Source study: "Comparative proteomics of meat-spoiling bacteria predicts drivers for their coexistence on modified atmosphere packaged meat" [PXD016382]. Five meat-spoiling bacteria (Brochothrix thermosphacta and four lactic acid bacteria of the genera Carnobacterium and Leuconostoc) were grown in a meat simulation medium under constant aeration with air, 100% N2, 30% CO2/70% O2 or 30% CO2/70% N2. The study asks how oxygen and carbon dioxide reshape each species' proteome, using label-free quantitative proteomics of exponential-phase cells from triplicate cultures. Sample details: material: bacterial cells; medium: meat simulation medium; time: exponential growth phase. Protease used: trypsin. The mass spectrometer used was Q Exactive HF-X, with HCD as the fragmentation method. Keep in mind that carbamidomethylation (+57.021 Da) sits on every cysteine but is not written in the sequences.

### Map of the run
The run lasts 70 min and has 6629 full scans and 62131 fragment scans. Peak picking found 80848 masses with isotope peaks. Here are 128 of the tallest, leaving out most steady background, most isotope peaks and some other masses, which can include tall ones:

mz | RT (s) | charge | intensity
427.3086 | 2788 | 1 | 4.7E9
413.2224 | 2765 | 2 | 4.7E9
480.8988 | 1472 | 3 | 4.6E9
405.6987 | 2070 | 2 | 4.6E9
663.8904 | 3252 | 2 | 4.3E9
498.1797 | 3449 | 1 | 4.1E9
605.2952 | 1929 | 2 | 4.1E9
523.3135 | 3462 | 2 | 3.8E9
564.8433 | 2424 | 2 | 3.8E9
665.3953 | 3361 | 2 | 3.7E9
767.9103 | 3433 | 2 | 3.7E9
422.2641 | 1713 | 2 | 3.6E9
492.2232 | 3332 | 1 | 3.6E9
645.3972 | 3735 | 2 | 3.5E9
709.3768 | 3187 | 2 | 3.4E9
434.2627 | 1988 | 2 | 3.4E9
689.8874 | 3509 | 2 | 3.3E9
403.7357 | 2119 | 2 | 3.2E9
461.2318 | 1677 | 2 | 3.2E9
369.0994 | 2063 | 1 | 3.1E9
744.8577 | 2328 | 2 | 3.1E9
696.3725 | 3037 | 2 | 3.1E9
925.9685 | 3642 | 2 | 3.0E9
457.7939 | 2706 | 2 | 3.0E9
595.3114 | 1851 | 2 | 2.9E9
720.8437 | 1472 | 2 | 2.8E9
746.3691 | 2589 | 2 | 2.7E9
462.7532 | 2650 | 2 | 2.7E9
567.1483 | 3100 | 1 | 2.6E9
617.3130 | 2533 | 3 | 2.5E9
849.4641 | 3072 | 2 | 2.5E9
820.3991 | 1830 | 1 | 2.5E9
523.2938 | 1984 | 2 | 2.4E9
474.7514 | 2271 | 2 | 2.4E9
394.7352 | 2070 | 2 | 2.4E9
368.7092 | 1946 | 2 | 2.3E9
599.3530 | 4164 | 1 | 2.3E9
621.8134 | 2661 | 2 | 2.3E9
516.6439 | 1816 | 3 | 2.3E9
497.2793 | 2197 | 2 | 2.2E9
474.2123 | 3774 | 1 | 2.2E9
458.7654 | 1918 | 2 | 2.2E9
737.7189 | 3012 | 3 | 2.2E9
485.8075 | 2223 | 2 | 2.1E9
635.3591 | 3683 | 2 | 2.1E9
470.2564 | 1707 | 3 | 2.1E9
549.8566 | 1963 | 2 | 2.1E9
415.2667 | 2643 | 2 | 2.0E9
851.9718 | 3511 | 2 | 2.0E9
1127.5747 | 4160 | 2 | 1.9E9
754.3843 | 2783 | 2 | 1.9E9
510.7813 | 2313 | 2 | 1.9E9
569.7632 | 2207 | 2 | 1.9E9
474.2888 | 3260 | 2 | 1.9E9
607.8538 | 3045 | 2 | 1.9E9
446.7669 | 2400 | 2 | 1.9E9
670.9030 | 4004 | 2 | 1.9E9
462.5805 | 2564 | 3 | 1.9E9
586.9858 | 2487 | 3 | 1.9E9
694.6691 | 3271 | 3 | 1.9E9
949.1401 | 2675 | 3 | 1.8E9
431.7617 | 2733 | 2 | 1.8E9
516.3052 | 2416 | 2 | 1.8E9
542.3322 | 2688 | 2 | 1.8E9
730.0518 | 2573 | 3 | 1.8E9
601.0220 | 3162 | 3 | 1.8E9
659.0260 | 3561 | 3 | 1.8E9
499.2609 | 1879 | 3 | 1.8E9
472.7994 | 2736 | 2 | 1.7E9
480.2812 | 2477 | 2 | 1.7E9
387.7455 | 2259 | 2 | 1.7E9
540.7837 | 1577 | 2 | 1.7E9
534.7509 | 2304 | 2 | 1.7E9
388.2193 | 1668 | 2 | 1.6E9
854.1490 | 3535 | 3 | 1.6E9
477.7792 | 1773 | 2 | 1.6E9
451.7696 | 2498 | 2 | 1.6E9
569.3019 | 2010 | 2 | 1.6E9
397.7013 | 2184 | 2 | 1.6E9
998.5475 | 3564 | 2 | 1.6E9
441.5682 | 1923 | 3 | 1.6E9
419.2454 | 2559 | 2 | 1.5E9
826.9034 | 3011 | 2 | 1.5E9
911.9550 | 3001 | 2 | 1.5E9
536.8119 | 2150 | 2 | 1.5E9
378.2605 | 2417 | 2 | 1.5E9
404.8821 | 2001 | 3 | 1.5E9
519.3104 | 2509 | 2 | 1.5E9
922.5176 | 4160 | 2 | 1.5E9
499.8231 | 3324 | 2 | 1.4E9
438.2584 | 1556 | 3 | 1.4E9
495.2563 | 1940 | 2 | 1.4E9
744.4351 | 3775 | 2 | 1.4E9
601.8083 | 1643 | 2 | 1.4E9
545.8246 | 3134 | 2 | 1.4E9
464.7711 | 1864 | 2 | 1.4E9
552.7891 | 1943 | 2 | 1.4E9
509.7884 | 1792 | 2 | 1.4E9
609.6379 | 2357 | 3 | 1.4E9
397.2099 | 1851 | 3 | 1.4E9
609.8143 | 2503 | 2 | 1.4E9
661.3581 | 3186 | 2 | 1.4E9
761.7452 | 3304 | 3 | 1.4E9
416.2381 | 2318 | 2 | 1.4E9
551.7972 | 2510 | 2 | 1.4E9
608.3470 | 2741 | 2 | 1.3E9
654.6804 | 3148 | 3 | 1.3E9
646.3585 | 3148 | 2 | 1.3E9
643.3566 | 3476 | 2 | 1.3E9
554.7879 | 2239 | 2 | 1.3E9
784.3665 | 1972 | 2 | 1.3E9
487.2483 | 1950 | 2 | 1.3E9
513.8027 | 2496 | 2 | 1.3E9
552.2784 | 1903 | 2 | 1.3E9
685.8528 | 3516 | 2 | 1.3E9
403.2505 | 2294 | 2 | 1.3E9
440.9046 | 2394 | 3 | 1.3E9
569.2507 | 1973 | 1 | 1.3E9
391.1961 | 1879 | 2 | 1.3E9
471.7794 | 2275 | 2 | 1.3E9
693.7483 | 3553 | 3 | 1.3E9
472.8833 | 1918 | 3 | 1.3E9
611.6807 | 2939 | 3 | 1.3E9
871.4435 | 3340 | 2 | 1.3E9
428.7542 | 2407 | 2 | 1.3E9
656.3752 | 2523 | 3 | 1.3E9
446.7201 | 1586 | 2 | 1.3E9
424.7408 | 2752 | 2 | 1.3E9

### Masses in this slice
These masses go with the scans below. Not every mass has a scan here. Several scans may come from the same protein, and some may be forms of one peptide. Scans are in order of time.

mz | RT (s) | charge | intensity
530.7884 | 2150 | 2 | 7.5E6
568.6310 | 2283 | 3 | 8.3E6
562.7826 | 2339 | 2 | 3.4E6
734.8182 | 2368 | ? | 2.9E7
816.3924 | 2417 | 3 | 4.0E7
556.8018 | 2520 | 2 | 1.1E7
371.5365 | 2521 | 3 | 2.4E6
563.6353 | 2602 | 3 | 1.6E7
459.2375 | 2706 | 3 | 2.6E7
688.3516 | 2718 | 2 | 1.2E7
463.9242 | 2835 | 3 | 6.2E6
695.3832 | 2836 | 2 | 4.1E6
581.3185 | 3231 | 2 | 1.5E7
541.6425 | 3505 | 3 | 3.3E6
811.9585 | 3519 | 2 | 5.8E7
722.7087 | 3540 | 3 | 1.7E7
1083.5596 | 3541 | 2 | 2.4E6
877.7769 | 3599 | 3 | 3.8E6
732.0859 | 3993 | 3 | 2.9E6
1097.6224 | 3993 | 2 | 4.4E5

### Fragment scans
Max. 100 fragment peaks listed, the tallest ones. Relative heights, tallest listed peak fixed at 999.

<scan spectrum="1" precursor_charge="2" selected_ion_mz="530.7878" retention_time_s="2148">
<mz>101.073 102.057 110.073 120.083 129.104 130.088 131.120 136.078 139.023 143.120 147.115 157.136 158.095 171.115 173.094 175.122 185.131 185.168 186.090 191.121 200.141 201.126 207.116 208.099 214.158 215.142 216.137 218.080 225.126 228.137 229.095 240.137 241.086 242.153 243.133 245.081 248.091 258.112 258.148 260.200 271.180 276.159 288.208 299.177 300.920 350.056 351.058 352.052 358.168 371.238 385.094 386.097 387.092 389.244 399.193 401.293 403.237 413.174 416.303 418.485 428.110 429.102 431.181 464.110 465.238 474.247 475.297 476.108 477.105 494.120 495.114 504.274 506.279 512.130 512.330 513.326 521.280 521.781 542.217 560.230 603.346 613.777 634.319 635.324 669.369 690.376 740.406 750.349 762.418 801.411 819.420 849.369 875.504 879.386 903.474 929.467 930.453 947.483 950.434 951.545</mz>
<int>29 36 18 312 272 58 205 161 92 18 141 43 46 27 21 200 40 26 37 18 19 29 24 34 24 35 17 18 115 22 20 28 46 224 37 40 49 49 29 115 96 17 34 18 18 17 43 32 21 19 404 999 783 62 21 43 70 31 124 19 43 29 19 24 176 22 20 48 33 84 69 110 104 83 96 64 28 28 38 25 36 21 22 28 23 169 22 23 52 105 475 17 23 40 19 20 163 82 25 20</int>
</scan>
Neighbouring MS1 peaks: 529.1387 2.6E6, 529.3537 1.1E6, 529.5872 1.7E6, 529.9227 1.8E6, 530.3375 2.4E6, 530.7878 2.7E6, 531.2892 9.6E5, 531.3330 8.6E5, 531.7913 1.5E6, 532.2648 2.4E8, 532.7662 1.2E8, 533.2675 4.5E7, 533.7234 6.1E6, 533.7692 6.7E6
Sequences that fit:
  IQESVDELK (99%)
Source protein: GTP diphosphokinase (RAK27_05020, A0AAW9JR63)
Peak assignments:
y1	147.115
y2	260.200
y3	389.244
y4	504.274
y5	603.346
y6	690.376
y7	819.420
y8	947.483
y8 2+	474.247
b2	242.153
y1-H2O	129.104
y1-NH3	130.088
y3-H2O	371.238
y7-H2O	801.411
y8-H2O	929.467
y8-NH3	930.453
y8-H2O 2+	465.238
b2-NH3	225.126
a2	214.158
p-H2O 2+	521.781
int. DEL	358.168
int. ESVD	431.181
Imm-Q	101.073
Imm-E	102.057

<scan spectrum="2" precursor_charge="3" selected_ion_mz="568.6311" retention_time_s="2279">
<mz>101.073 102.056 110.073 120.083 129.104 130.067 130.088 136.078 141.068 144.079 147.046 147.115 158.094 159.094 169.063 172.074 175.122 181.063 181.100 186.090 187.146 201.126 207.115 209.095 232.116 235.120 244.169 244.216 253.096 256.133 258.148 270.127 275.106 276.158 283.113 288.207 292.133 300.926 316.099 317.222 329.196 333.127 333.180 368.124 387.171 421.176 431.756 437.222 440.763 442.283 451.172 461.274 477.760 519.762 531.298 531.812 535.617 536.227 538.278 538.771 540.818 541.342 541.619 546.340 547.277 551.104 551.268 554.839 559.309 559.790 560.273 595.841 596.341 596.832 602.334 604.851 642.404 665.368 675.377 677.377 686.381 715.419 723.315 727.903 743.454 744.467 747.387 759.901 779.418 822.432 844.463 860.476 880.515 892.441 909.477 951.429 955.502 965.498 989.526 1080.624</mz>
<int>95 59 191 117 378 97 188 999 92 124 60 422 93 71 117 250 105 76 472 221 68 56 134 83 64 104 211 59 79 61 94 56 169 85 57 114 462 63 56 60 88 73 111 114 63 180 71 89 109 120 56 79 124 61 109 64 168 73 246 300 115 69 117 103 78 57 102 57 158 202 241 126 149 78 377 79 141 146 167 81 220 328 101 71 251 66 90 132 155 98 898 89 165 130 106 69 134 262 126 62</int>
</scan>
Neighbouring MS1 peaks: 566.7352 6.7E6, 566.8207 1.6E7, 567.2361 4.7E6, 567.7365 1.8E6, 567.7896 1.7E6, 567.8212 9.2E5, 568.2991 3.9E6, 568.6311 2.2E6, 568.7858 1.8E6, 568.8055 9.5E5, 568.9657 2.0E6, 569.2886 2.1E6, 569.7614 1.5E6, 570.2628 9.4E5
Sequences that fit:
  ANM[Oxidation]YQSIHTTVIGPR (99%)
Source protein: GTP diphosphokinase (RAK27_05020, A0AAW9JR63)
Peak assignments:
y1	175.122
y3	329.196
y4	442.283
y5	541.342
y6	642.404
y7	743.454
y8	880.515
y8 2+	440.763
y10	1080.624
y10 2+	540.818
y11 2+	604.851
y12 2+	686.381
y13 2+	759.901
b2	186.090
b3	333.127
y8-H2O 2+	431.756
y10-H2O 2+	531.812
y11-H2O 2+	595.841
y11-NH3 2+	596.341
y12-H2O 2+	677.377
y13-CH4SO 2+	727.903
b2-NH3	169.063
b3-NH3	316.099
a2	158.094
Imm-Q	101.073
Imm-H	110.073
Imm-Y	136.078
Probably mixed in: YQEIANEIR [z=2] - y2 288.207, b2 292.133, b3 421.176, y4 531.298, y5 602.334, y6 715.419, y7 844.463

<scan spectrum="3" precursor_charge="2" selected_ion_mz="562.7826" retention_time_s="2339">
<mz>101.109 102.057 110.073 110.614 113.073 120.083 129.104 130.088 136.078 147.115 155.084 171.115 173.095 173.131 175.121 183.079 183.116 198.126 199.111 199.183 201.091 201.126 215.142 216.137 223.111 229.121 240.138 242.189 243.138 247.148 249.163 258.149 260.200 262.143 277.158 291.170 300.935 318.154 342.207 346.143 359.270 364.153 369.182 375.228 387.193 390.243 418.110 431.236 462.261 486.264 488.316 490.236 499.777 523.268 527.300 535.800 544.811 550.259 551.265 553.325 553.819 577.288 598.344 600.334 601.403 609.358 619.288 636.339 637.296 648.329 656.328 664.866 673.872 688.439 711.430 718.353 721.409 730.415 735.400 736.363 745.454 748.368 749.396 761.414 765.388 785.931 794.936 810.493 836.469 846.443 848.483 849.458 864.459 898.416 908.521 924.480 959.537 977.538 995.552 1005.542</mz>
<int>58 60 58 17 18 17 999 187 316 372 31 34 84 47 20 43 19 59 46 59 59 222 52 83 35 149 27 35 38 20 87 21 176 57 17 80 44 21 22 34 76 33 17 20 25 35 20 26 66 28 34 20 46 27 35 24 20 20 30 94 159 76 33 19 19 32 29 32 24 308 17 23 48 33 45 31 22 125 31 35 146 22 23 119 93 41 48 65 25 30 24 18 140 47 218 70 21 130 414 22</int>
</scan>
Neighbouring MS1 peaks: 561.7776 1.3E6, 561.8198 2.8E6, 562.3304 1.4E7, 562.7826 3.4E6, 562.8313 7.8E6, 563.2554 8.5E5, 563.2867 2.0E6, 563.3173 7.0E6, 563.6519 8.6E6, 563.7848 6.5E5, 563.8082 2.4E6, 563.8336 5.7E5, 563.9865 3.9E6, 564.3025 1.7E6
Sequences that fit:
  EAYIADSIDK (99%)
Source protein: GTP diphosphokinase (RAK27_05020, A0AAW9JR63)
Peak assignments:
y1	147.115
y2	262.143
y3	375.228
y4	462.261
y5	577.288
y6	648.329
y7	761.414
y8	924.480
b2	201.091
b3	364.153
y1-H2O	129.104
y1-NH3	130.088
b2-H2O	183.079
b3-H2O	346.143
a1	102.057
a2	173.095
int. IADS	387.193
Imm-K	101.109
Imm-Y	136.078
Probably mixed in: KSYGSLEVLK [z=2] - b2 216.137, y2 260.200, y3 359.270, y4 488.316, y5 601.403, b6 636.339, y7 745.454, b7 765.388, b8 864.459, y8 908.521, b9 977.538, y9 995.552

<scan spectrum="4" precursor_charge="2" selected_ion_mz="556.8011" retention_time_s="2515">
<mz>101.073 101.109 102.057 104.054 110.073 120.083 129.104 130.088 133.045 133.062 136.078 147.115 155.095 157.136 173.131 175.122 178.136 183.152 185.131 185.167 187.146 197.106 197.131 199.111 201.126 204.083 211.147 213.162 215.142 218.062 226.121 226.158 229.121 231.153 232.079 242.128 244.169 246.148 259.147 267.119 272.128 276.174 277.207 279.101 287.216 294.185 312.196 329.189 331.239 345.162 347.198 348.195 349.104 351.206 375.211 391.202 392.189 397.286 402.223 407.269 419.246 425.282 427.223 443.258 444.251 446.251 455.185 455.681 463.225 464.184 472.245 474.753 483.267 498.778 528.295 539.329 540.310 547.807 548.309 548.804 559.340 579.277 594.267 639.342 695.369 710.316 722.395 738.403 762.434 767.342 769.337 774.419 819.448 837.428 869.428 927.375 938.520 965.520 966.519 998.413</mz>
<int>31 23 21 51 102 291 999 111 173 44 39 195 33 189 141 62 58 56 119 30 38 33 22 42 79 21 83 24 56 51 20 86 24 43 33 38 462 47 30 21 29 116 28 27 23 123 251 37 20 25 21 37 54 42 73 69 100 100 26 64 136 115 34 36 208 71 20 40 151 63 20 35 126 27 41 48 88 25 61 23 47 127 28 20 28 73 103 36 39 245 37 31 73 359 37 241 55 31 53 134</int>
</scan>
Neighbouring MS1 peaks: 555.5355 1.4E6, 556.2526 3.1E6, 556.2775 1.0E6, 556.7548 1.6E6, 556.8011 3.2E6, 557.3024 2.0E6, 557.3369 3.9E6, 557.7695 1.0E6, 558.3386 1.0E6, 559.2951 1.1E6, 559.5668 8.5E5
Sequences that fit:
  FKDYIAMPK (99%)
Source protein: GTP diphosphokinase (RAK27_05020, A0AAW9JR63)
Peak assignments:
y1	147.115
y2	244.169
y3	375.211
y4	446.251
y5	559.340
y6	722.395
y7	837.428
y8	965.520
y8 2+	483.267
b2	276.174
b3	391.202
b7	869.428
y1-H2O	129.104
y1-NH3	130.088
y2-H2O	226.158
y8-NH3 2+	474.753
b2-NH3	259.147
int. YIA	348.195
int. DYI	392.189
int. DYIA	463.225
Imm-K	101.109
Imm-M	104.054
Imm-F	120.083
Imm-Y	136.078
Probably mixed in: IACGMCPFR [z=2] - y1 175.122, b2 185.131, b3 345.162, y3 419.246, y4 579.277, y5 710.316, y6 767.342, y7 927.375, y8 998.413

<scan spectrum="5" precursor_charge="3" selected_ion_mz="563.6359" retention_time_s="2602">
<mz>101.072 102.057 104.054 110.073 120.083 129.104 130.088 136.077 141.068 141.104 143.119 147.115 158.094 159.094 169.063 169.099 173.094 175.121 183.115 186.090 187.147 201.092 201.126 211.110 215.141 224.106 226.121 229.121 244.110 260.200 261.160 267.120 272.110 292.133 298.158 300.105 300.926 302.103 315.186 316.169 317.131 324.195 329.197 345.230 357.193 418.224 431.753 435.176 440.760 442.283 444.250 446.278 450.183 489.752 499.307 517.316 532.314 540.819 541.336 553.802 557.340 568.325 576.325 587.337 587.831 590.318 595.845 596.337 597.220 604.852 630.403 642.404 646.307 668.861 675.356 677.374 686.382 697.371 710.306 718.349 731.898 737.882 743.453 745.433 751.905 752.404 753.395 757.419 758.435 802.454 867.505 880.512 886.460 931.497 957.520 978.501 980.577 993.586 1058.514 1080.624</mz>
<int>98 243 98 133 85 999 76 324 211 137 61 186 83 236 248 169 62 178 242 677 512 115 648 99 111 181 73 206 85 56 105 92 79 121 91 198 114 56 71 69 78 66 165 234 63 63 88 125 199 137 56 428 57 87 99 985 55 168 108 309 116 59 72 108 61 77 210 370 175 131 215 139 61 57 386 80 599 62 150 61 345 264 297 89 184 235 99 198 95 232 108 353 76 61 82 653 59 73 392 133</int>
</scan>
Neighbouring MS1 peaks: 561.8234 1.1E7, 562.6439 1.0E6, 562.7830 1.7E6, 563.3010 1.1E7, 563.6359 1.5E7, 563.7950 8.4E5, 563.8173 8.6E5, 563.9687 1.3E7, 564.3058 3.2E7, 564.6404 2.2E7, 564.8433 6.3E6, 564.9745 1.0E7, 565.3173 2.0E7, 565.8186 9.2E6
Sequences that fit:
  ANMYQSIHTTVIGPR isolated at M+1 (99%)
Source protein: GTP diphosphokinase (RAK27_05020, A0AAW9JR63)
Peak assignments:
y1	175.121
y3	329.197
y4	442.283
y6	642.404
y7	743.453
y8	880.512
y8 2+	440.760
y9	993.586
y10	1080.624
y10 2+	540.819
y11 2+	604.852
y12 2+	686.382
y13 2+	751.905
b2	186.090
b3	317.131
y8-H2O 2+	431.753
y11-H2O 2+	595.845
y11-NH3 2+	596.337
y12-H2O 2+	677.374
b2-NH3	169.063
b3-NH3	300.105
a2	158.094
Imm-Q	101.072
Imm-M	104.054
Imm-H	110.073
Imm-Y	136.077
y13 2+ iso1	752.404

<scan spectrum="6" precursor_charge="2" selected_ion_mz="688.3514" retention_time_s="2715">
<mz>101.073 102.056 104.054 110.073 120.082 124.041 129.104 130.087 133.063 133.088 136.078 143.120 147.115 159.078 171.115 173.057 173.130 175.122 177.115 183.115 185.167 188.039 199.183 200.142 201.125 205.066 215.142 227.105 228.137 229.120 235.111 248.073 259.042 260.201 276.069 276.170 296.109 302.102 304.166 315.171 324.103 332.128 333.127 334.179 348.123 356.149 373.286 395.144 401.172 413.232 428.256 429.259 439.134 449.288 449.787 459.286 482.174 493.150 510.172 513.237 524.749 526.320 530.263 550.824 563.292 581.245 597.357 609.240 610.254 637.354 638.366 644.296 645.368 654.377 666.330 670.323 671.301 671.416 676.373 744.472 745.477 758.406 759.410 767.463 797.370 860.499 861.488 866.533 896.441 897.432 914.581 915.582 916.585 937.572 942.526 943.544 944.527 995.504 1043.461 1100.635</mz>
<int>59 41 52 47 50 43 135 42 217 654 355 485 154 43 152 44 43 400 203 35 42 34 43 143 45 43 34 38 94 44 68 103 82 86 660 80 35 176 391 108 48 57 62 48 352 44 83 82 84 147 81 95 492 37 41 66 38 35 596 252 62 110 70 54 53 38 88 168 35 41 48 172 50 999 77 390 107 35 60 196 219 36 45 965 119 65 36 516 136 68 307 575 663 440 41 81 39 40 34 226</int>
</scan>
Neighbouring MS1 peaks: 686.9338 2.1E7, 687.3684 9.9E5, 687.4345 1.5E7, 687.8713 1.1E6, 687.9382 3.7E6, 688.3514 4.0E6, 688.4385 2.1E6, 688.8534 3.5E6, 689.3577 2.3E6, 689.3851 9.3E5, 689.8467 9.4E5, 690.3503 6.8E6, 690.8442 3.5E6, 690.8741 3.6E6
Sequences that fit:
  DCYAVLGAIHTR (99%)
Source protein: GTP diphosphokinase (RAK27_05020, A0AAW9JR63)
Peak assignments:
y1	175.122
y2	276.170
y3	413.232
y4	526.320
y5	597.357
y6	654.377
y7	767.463
y8	866.533
y9	937.572
y10	1100.635
y10 2+	550.824
b2	276.069
b3	439.134
b4	510.172
b5	609.240
y6-NH3	637.354
a2	248.073
a4	482.174
a5	581.245
int. AV-CO	143.120
int. AV	171.115
int. YA	235.111
int. CY-CO	296.109
int. CY	324.103
int. YAV	334.179
int. CYA	395.144
Imm-H	110.073
Imm-Y	136.078

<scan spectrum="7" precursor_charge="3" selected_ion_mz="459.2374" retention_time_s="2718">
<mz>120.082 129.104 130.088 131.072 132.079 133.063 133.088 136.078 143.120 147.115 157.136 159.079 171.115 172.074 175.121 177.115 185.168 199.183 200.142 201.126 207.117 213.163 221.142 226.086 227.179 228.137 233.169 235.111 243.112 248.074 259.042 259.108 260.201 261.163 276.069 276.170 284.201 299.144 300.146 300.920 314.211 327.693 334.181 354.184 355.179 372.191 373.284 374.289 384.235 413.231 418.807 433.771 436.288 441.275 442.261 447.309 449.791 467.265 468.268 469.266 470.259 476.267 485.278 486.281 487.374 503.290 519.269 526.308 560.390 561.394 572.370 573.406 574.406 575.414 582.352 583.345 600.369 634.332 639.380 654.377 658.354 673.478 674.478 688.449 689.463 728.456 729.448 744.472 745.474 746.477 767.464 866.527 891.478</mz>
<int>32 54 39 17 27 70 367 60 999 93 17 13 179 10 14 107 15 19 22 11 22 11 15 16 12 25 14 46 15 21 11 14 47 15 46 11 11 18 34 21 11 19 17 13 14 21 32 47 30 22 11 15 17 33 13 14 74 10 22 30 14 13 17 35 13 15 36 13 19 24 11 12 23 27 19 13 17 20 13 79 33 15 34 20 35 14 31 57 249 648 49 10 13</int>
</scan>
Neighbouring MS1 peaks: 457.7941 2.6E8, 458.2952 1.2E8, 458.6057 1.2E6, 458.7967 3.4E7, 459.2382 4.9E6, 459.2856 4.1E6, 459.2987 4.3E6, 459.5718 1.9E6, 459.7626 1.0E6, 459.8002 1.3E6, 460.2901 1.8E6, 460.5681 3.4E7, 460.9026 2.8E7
Same neutral mass as scan 6, in a different charge state and at about the same time. Shared peaks include that scan's b2, y1, y2, y3, y4, y6, y7 and y8.
Sequences that fit:
  DCYAVLGAIHTR (90%)
Source protein: GTP diphosphokinase (RAK27_05020, A0AAW9JR63)
Peak assignments:
y1	175.121
y2	276.170
y3	413.231
y3 2+	207.117
y4	526.308
y6	654.377
y6 2+	327.693
y7	767.464
y7 2+	384.235
y8	866.527
y8 2+	433.771
b2	276.069
a2	248.074
Imm-Y	136.078
Probably mixed in: GIGNSILIK [z=2] - y1 147.115, b2 171.115, b3 228.137, y2 260.201, y3 373.284, y5 573.406, y7 744.472

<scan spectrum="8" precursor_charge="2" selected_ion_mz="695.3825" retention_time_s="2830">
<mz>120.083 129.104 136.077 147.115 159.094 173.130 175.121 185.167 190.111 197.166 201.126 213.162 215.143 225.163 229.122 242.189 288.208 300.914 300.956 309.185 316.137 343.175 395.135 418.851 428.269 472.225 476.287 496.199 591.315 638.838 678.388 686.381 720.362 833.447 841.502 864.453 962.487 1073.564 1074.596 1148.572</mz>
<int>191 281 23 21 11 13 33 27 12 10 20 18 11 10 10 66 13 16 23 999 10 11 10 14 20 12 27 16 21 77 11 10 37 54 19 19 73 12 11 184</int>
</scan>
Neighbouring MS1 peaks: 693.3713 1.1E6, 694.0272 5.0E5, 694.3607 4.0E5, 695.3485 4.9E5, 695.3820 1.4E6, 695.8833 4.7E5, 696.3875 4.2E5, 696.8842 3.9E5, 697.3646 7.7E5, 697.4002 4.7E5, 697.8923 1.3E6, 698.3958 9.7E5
Sequences that fit:
  IKWELEDTSLR (99%)
Source protein: GTP diphosphokinase (RAK27_05020, A0AAW9JR63)
Peak assignments:
y1	175.121
y2	288.208
y4	476.287
y5	591.315
y6	720.362
y7	833.447
y8	962.487
y9	1148.572
y10 2+	638.838
b2	242.189
b3	428.269
b2-NH3	225.163
p-H2O 2+	686.381
Imm-W	159.094

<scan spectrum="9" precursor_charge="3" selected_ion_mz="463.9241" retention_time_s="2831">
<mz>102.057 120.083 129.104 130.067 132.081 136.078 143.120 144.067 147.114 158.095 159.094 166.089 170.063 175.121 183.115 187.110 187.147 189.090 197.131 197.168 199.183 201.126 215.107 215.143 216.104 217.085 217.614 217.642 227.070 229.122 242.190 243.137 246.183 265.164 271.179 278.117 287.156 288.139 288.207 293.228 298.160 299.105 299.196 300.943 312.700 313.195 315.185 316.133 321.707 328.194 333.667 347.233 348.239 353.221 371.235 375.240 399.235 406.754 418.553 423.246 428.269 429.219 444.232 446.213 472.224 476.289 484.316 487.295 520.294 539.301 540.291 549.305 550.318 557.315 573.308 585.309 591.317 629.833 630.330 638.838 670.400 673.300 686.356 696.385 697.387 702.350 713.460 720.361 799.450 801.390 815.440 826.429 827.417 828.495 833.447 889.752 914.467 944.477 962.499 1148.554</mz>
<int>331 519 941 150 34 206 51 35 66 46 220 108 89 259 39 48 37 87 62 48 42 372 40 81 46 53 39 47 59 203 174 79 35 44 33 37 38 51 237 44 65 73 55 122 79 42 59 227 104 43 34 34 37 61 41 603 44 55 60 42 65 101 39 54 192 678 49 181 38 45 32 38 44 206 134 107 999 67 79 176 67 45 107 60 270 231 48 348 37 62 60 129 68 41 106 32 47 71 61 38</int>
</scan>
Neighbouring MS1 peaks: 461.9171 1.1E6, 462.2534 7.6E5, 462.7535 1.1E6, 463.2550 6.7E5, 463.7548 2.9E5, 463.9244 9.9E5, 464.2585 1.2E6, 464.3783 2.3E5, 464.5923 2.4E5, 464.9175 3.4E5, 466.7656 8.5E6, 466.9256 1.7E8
Same neutral mass as scan 8, in a different charge state and at about the same time. Recurring here: scan 8's y1, y2, y4, y5, y6, y7, y8 and y10 2+.
Sequences that fit:
  IKWELEDTSLR (99%)
Source protein: GTP diphosphokinase (RAK27_05020, A0AAW9JR63)
Peak assignments:
y1	175.121
y2	288.207
y3	375.240
y4	476.289
y5	591.317
y6	720.361
y7	833.447
y8	962.499
y10 2+	638.838
b2	242.190
b3	428.269
b4	557.315
b5	670.400
b6	799.450
b7	914.467
y1-NH3	158.095
y2-NH3	271.179
y5-H2O	573.308
y5-H2O 2+	287.156
y6-H2O	702.350
y7-H2O	815.440
y8-H2O	944.477
y10-H2O 2+	629.833
y10-NH3 2+	630.330
b4-H2O	539.301
b4-NH3	540.291
int. SL-H2O	183.115
int. TS	189.090
int. SL	201.126
int. EL-CO	215.143
int. DT	217.085
int. EL	243.137
int. WE-CO	288.139
int. KW	315.185
int. WE	316.133
int. WEL	429.219
int. KWE	444.232
Imm-E	102.057
Imm-W	159.094

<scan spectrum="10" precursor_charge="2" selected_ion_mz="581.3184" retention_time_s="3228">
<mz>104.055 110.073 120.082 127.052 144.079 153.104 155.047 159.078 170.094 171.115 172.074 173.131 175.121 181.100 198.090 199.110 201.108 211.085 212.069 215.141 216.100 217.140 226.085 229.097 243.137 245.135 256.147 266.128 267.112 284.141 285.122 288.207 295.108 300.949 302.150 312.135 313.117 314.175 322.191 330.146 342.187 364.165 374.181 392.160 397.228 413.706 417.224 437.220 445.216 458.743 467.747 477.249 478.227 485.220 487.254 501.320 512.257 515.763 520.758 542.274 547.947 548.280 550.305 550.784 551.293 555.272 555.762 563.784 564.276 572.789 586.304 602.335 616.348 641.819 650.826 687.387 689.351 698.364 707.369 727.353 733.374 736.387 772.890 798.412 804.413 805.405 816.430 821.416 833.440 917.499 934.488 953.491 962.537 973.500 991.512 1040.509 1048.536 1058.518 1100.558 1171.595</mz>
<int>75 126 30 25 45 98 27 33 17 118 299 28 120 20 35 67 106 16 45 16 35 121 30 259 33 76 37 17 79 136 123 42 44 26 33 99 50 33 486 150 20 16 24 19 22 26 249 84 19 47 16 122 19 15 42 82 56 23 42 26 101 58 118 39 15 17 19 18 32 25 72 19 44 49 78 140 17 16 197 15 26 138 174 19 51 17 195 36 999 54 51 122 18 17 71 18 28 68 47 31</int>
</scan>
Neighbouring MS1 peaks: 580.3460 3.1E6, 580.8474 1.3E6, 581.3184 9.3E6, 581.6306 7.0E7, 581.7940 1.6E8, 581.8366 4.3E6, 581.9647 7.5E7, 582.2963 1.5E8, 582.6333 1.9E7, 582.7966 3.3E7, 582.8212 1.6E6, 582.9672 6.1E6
Sequences that fit:
  MLLAMAQDLR (90%)
Source protein: GTP diphosphokinase (RAK27_05020, A0AAW9JR63)
Peak assignments:
y1	175.121
y2	288.207
y5	602.335
y6	733.374
y7	804.413
y8	917.499
b2	245.135
a2	217.140
Imm-M	104.055
Probably mixed in: NGGTPWLDFR [z=2] - b2 172.074, b3 229.097, y2 322.191, b4 330.146, y3 437.220, y4 550.305, y5 736.387, y6 833.440, y7 934.488, y8 991.512, y9 1048.536

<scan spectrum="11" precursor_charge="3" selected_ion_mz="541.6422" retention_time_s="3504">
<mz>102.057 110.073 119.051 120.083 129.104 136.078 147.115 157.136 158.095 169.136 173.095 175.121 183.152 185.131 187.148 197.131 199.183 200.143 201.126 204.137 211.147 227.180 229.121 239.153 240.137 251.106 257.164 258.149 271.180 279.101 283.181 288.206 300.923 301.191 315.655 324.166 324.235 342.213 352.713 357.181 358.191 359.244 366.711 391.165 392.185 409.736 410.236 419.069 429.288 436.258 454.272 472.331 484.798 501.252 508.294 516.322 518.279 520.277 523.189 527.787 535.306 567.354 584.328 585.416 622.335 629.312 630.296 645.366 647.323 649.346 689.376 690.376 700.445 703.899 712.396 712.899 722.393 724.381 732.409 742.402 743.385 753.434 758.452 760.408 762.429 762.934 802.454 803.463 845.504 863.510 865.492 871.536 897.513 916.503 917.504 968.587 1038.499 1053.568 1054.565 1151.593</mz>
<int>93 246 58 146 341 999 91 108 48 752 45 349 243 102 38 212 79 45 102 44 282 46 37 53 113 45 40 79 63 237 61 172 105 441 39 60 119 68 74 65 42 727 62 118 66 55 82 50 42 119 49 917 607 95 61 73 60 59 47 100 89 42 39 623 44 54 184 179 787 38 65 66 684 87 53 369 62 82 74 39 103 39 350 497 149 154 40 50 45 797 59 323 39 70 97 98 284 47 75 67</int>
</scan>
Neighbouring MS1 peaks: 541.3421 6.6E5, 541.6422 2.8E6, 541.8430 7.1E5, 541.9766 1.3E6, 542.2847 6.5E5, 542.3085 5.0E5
Sequences that fit:
  KQFNEIYDLLAIR (99%)
Source protein: GTP diphosphokinase (RAK27_05020, A0AAW9JR63)
Peak assignments:
y1	175.121
y2	288.206
y3	359.244
y4	472.331
y5	585.416
y6	700.445
y7	863.510
b2	257.164
b4	518.279
b5	647.323
b5 2+	324.166
b6	760.408
b8	1038.499
b9	1151.593
y1-NH3	158.095
y2-NH3	271.180
y7-H2O	845.504
b2-H2O	239.153
b2-NH3	240.137
b4-NH3	501.252
b5-H2O	629.312
b5-NH3	630.296
b5-NH3 2+	315.655
b6-H2O	742.402
b6-NH3	743.385
a6	732.409
int. LA-CO	157.136
int. LA	185.131
int. LL-CO	199.183
int. DL-CO	201.126
int. LL	227.180
int. DL	229.121
int. YD-CO	251.106
int. YD	279.101
int. NEI	357.181
int. FNE	391.165
int. IYD	392.185
Imm-E	102.057
Imm-F	120.083
Imm-Y	136.078

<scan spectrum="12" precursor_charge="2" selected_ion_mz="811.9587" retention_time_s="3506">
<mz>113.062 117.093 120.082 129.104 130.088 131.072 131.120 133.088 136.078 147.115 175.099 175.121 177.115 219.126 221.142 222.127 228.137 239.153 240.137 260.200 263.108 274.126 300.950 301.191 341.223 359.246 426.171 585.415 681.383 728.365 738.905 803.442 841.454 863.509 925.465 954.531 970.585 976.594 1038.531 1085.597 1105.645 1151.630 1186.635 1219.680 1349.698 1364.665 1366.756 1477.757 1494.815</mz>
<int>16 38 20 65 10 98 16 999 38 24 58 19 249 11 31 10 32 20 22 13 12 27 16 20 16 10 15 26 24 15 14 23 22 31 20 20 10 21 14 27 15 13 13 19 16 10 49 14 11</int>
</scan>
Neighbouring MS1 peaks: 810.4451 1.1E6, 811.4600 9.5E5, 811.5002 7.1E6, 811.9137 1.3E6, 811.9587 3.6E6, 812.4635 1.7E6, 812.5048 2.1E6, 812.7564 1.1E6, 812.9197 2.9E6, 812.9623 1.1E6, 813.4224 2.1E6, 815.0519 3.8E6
Same neutral mass as scan 11, at another charge and at about the same time. The peaks in common include that scan's y1, y3, y5 and y7.
Sequences that fit:
  KQFNEIYDLLAIR (99%)
Source protein: GTP diphosphokinase (RAK27_05020, A0AAW9JR63)
Peak assignments:
y1	175.121
y3	359.246
y5	585.415
y7	863.509
y8	976.594
y9	1105.645
y10	1219.680
y11	1366.756
y12	1494.815
y12-H2O 2+	738.905
b2-H2O	239.153
b2-NH3	240.137
p-NH3 2+	803.442
Imm-F	120.082
Imm-Y	136.078

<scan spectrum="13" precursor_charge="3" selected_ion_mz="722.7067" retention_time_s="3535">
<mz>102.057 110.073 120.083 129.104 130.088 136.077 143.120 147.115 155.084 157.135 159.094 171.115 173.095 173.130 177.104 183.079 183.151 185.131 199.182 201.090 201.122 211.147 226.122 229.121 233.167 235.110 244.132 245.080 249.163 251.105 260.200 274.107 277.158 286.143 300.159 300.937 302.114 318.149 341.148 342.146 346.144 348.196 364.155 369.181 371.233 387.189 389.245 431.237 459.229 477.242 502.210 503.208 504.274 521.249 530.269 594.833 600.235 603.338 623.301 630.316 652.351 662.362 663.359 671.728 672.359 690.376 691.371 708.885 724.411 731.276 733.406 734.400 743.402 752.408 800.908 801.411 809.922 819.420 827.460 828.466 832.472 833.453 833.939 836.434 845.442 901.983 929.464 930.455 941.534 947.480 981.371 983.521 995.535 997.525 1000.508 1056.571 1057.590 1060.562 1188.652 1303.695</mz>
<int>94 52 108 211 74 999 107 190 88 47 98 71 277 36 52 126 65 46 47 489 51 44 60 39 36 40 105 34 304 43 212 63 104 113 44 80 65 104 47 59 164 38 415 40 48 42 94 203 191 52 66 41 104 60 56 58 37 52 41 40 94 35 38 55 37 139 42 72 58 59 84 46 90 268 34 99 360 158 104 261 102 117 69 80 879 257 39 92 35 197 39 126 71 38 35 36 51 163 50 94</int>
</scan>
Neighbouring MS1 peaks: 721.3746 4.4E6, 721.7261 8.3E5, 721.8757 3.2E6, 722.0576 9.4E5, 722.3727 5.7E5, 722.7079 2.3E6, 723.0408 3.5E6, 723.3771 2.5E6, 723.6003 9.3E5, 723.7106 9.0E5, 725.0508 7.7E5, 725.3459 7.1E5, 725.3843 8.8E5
Relative to scan 3, the neutral mass is about 1041.55 Da heavier. Recurring here: that scan's b2, b3 and y1. Shifted by that mass: scan 3's y2 to 1303.695 (y11 here).
Sequences that fit:
  EAYIADSIDKIQESVDELK (99%)
Source protein: GTP diphosphokinase (RAK27_05020, A0AAW9JR63)
Peak assignments:
y1	147.115
y2	260.200
y3	389.245
y4	504.274
y5	603.338
y6	690.376
y7	819.420
y8	947.480
y9	1060.562
y10	1188.652
y10 2+	594.833
y11	1303.695
y11 2+	652.351
y12 2+	708.885
y13 2+	752.408
y14 2+	809.922
y15 2+	845.442
y16 2+	901.983
y17 2+	983.521
b2	201.090
b3	364.155
b4	477.242
y1-H2O	129.104
y1-NH3	130.088
y3-H2O	371.233
y6-H2O	672.359
y7-H2O	801.411
y8-H2O	929.464
y8-NH3	930.455
y13-H2O 2+	743.402
y14-H2O 2+	800.908
y15-H2O 2+	836.434
b2-H2O	183.079
b3-H2O	346.144
b4-H2O	459.229
b5-H2O	530.269
a1	102.057
a2	173.095
int. IA-CO	157.135
int. IA	185.131
int. ID	229.121
int. AY	235.110
int. DK	244.132
int. DE	245.080
int. YI-CO	249.163
int. ADS	274.107
int. YI	277.158
int. IAD	300.159
int. AYI	348.196
int. IADS	387.189
Imm-Y	136.077
Probably mixed in: GLDYYVAMEAALK [z=2] - b2 171.115, b3 286.143, y6 662.362, y8 832.472, y9 995.535

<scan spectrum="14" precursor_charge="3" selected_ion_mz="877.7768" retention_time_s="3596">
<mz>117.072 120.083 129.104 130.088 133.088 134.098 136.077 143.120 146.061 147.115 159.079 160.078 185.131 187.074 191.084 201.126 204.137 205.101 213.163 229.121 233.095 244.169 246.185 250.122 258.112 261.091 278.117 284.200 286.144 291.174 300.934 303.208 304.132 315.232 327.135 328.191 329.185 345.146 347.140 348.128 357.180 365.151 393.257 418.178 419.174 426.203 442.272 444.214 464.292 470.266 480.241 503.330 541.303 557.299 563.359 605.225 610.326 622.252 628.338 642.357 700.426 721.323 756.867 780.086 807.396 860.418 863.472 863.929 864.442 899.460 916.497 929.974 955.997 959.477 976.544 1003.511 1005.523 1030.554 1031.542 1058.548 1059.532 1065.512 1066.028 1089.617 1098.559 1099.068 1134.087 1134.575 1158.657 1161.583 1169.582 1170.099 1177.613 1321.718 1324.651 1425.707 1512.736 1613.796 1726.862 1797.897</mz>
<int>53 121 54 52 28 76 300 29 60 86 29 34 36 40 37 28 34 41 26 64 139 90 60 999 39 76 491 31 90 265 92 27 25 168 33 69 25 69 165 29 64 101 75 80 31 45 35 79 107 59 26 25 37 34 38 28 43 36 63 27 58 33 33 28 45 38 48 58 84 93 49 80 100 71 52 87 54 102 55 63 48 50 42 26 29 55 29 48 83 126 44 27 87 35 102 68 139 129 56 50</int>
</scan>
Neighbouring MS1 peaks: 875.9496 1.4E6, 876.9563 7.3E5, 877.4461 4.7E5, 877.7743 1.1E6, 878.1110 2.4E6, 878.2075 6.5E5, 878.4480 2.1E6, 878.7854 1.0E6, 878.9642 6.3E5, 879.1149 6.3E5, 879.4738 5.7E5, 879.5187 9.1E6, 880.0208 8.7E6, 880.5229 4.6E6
Sequences that fit:
  NYSAGEVIALTSTYMNSEHVAFVK (99%)
Source protein: GTP diphosphokinase (RAK27_05020, A0AAW9JR63)
Peak assignments:
y1	147.115
y2	246.185
y3	393.257
y4	464.292
y5	563.359
y6	700.426
y8	916.497
y9	1030.554
y10	1161.583
y11	1324.651
y12	1425.707
y13	1512.736
y13 2+	756.867
y14	1613.796
y14 2+	807.396
y15	1726.862
y15 2+	863.929
y16	1797.897
y16 2+	899.460
y17 2+	955.997
y18 2+	1005.523
y20 2+	1098.559
y21 2+	1134.087
y22 2+	1177.613
b2	278.117
b3	365.151
b6	622.252
b7	721.323
y1-H2O	129.104
y1-NH3	130.088
b2-NH3	261.091
b3-H2O	347.140
b3-NH3	348.128
b4-H2O	418.178
b6-NH3	605.225
a2	250.122
int. SA	159.079
int. IA	185.131
int. GE	187.074
int. EV-CO	201.126
int. VI	213.163
int. EV	229.121
int. AGE	258.112
int. VIA	284.200
int. GEV	286.144
int. SAGE	345.146
int. AGEV	357.180
Imm-F	120.083
Imm-Y	136.077
y20 2+ iso1	1099.068

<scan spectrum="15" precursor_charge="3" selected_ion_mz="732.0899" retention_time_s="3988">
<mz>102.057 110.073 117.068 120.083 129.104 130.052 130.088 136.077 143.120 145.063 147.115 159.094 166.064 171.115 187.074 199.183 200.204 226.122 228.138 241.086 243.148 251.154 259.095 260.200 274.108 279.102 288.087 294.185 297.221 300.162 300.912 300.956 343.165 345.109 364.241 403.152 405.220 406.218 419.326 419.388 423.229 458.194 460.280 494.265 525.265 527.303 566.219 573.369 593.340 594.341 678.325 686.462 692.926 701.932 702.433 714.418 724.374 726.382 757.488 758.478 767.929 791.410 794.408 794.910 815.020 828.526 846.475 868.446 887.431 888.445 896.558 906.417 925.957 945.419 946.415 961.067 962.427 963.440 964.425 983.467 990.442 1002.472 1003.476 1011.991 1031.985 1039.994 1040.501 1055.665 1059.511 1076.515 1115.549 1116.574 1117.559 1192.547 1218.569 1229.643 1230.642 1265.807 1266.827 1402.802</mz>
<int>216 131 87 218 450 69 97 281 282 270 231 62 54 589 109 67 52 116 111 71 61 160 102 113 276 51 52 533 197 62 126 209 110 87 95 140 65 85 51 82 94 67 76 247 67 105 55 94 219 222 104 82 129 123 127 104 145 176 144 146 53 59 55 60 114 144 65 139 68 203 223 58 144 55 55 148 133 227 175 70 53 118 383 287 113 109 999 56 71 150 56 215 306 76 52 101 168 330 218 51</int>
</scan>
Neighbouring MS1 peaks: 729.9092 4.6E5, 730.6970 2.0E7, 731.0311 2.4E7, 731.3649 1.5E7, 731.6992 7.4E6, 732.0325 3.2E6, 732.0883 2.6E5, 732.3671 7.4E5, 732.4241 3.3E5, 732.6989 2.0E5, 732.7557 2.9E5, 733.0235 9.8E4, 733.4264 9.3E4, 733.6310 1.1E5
Sequences that fit:
  SGEEYIIHPIQVAAILAELK (90%)
Source protein: GTP diphosphokinase (RAK27_05020, A0AAW9JR63)
Peak assignments:
y1	147.115
y2	260.200
y4	460.280
y5	573.369
y6	686.462
y7	757.488
y8	828.526
y10	1055.665
y12	1265.807
y13 2+	701.932
y14 2+	758.478
y15 2+	815.020
y16 2+	896.558
y17 2+	961.067
b2	145.063
b3	274.108
b4	403.152
b5	566.219
y1-H2O	129.104
y1-NH3	130.088
y13-H2O 2+	692.926
a2	117.068
int. IIH	364.241
int. YIIH	527.303
Imm-E	102.057
Imm-H	110.073
Imm-Y	136.077
y13 2+ iso1	702.433

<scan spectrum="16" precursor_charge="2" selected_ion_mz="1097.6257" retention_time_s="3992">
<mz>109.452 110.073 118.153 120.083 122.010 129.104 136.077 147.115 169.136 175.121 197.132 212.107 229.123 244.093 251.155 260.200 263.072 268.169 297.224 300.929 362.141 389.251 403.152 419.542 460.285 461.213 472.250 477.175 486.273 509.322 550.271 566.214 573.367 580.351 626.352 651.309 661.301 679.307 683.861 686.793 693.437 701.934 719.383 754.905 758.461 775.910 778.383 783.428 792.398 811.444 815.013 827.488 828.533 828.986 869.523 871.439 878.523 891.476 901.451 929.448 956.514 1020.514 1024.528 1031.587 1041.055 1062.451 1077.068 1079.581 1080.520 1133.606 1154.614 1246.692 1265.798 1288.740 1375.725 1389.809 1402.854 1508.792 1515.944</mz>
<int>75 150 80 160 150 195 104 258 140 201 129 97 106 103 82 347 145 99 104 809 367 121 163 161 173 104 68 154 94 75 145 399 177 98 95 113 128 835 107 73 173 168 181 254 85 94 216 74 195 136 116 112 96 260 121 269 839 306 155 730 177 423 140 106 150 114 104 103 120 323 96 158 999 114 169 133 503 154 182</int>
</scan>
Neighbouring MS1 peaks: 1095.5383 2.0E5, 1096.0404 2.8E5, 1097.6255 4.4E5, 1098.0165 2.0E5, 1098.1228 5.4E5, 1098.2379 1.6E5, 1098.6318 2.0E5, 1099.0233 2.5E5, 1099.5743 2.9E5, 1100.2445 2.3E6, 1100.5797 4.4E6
The same neutral mass as scan 15, in a different charge state and at about the same time. Shared peaks include scan 15's y1, y2, y4, y5, y8, y12, y13 2+ and y15 2+.
Sequences that fit:
  SGEEYIIHPIQVAAILAELK (99%)
Source protein: GTP diphosphokinase (RAK27_05020, A0AAW9JR63)
Peak assignments:
y1	147.115
y2	260.200
y3	389.251
y4	460.285
y5	573.367
y8	828.533
y12	1265.798
y13	1402.854
y13 2+	701.934
y14	1515.944
y15 2+	815.013
b4	403.152
b5	566.214
b6	679.307
b7	792.398
b8	929.448
b12 2+	683.861
b13 2+	719.383
b14	1508.792
b14 2+	754.905
b15 2+	811.444
y1-H2O	129.104
b6-H2O	661.301
a6	651.309
a8	901.451
int. PIQVAA	580.351
Imm-H	110.073
Imm-Y	136.077
Probably mixed in: VDM[Oxidation]VDDEELLELVEM[Oxidation]EVR [z=2] - y1 175.121, b3 362.141, b4 461.213, y4 550.271, y6 778.383, y7 891.476, y8 1020.514, y9 1133.606, y10 1246.692, y11 1375.725

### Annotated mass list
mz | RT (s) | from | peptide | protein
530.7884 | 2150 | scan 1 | IQESVDELK | GTP diphosphokinase (A0AAW9JR63)
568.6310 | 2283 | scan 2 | ANM[Oxidation]YQSIHTTVIGPR | GTP diphosphokinase (A0AAW9JR63)
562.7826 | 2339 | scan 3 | EAYIADSIDK | GTP diphosphokinase (A0AAW9JR63)
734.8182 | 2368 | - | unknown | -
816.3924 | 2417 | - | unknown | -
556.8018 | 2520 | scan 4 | FKDYIAMPK | GTP diphosphokinase (A0AAW9JR63)
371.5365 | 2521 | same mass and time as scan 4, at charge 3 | FKDYIAMPK | GTP diphosphokinase (A0AAW9JR63)
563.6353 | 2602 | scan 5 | ANMYQSIHTTVIGPR isolated at M+1 | GTP diphosphokinase (A0AAW9JR63)
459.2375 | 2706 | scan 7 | DCYAVLGAIHTR | GTP diphosphokinase (A0AAW9JR63)
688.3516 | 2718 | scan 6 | DCYAVLGAIHTR | GTP diphosphokinase (A0AAW9JR63)
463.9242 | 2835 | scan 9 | IKWELEDTSLR | GTP diphosphokinase (A0AAW9JR63)
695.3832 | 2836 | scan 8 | IKWELEDTSLR | GTP diphosphokinase (A0AAW9JR63)
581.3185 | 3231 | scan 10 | MLLAMAQDLR | GTP diphosphokinase (A0AAW9JR63)
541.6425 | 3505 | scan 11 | KQFNEIYDLLAIR | GTP diphosphokinase (A0AAW9JR63)
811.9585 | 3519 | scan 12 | KQFNEIYDLLAIR | GTP diphosphokinase (A0AAW9JR63)
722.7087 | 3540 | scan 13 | EAYIADSIDKIQESVDELK | GTP diphosphokinase (A0AAW9JR63)
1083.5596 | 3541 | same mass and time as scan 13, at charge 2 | EAYIADSIDKIQESVDELK | GTP diphosphokinase (A0AAW9JR63)
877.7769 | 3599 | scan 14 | NYSAGEVIALTSTYMNSEHVAFVK | GTP diphosphokinase (A0AAW9JR63)
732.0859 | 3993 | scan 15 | SGEEYIIHPIQVAAILAELK | GTP diphosphokinase (A0AAW9JR63)
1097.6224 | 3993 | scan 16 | SGEEYIIHPIQVAAILAELK | GTP diphosphokinase (A0AAW9JR63)

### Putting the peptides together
- Scans 1, 2, 3, 4, 5, 6, 7, 8, 9, 10, 11, 12, 13, 14, 15 and 16: 11 peptides of GTP diphosphokinase (RAK27_05020, A0AAW9JR63). These scans cover residues 6-29, 46-65, 127-136, 183-193, 215-233, 257-269, 277-288 and 296-319 of its 736 residues.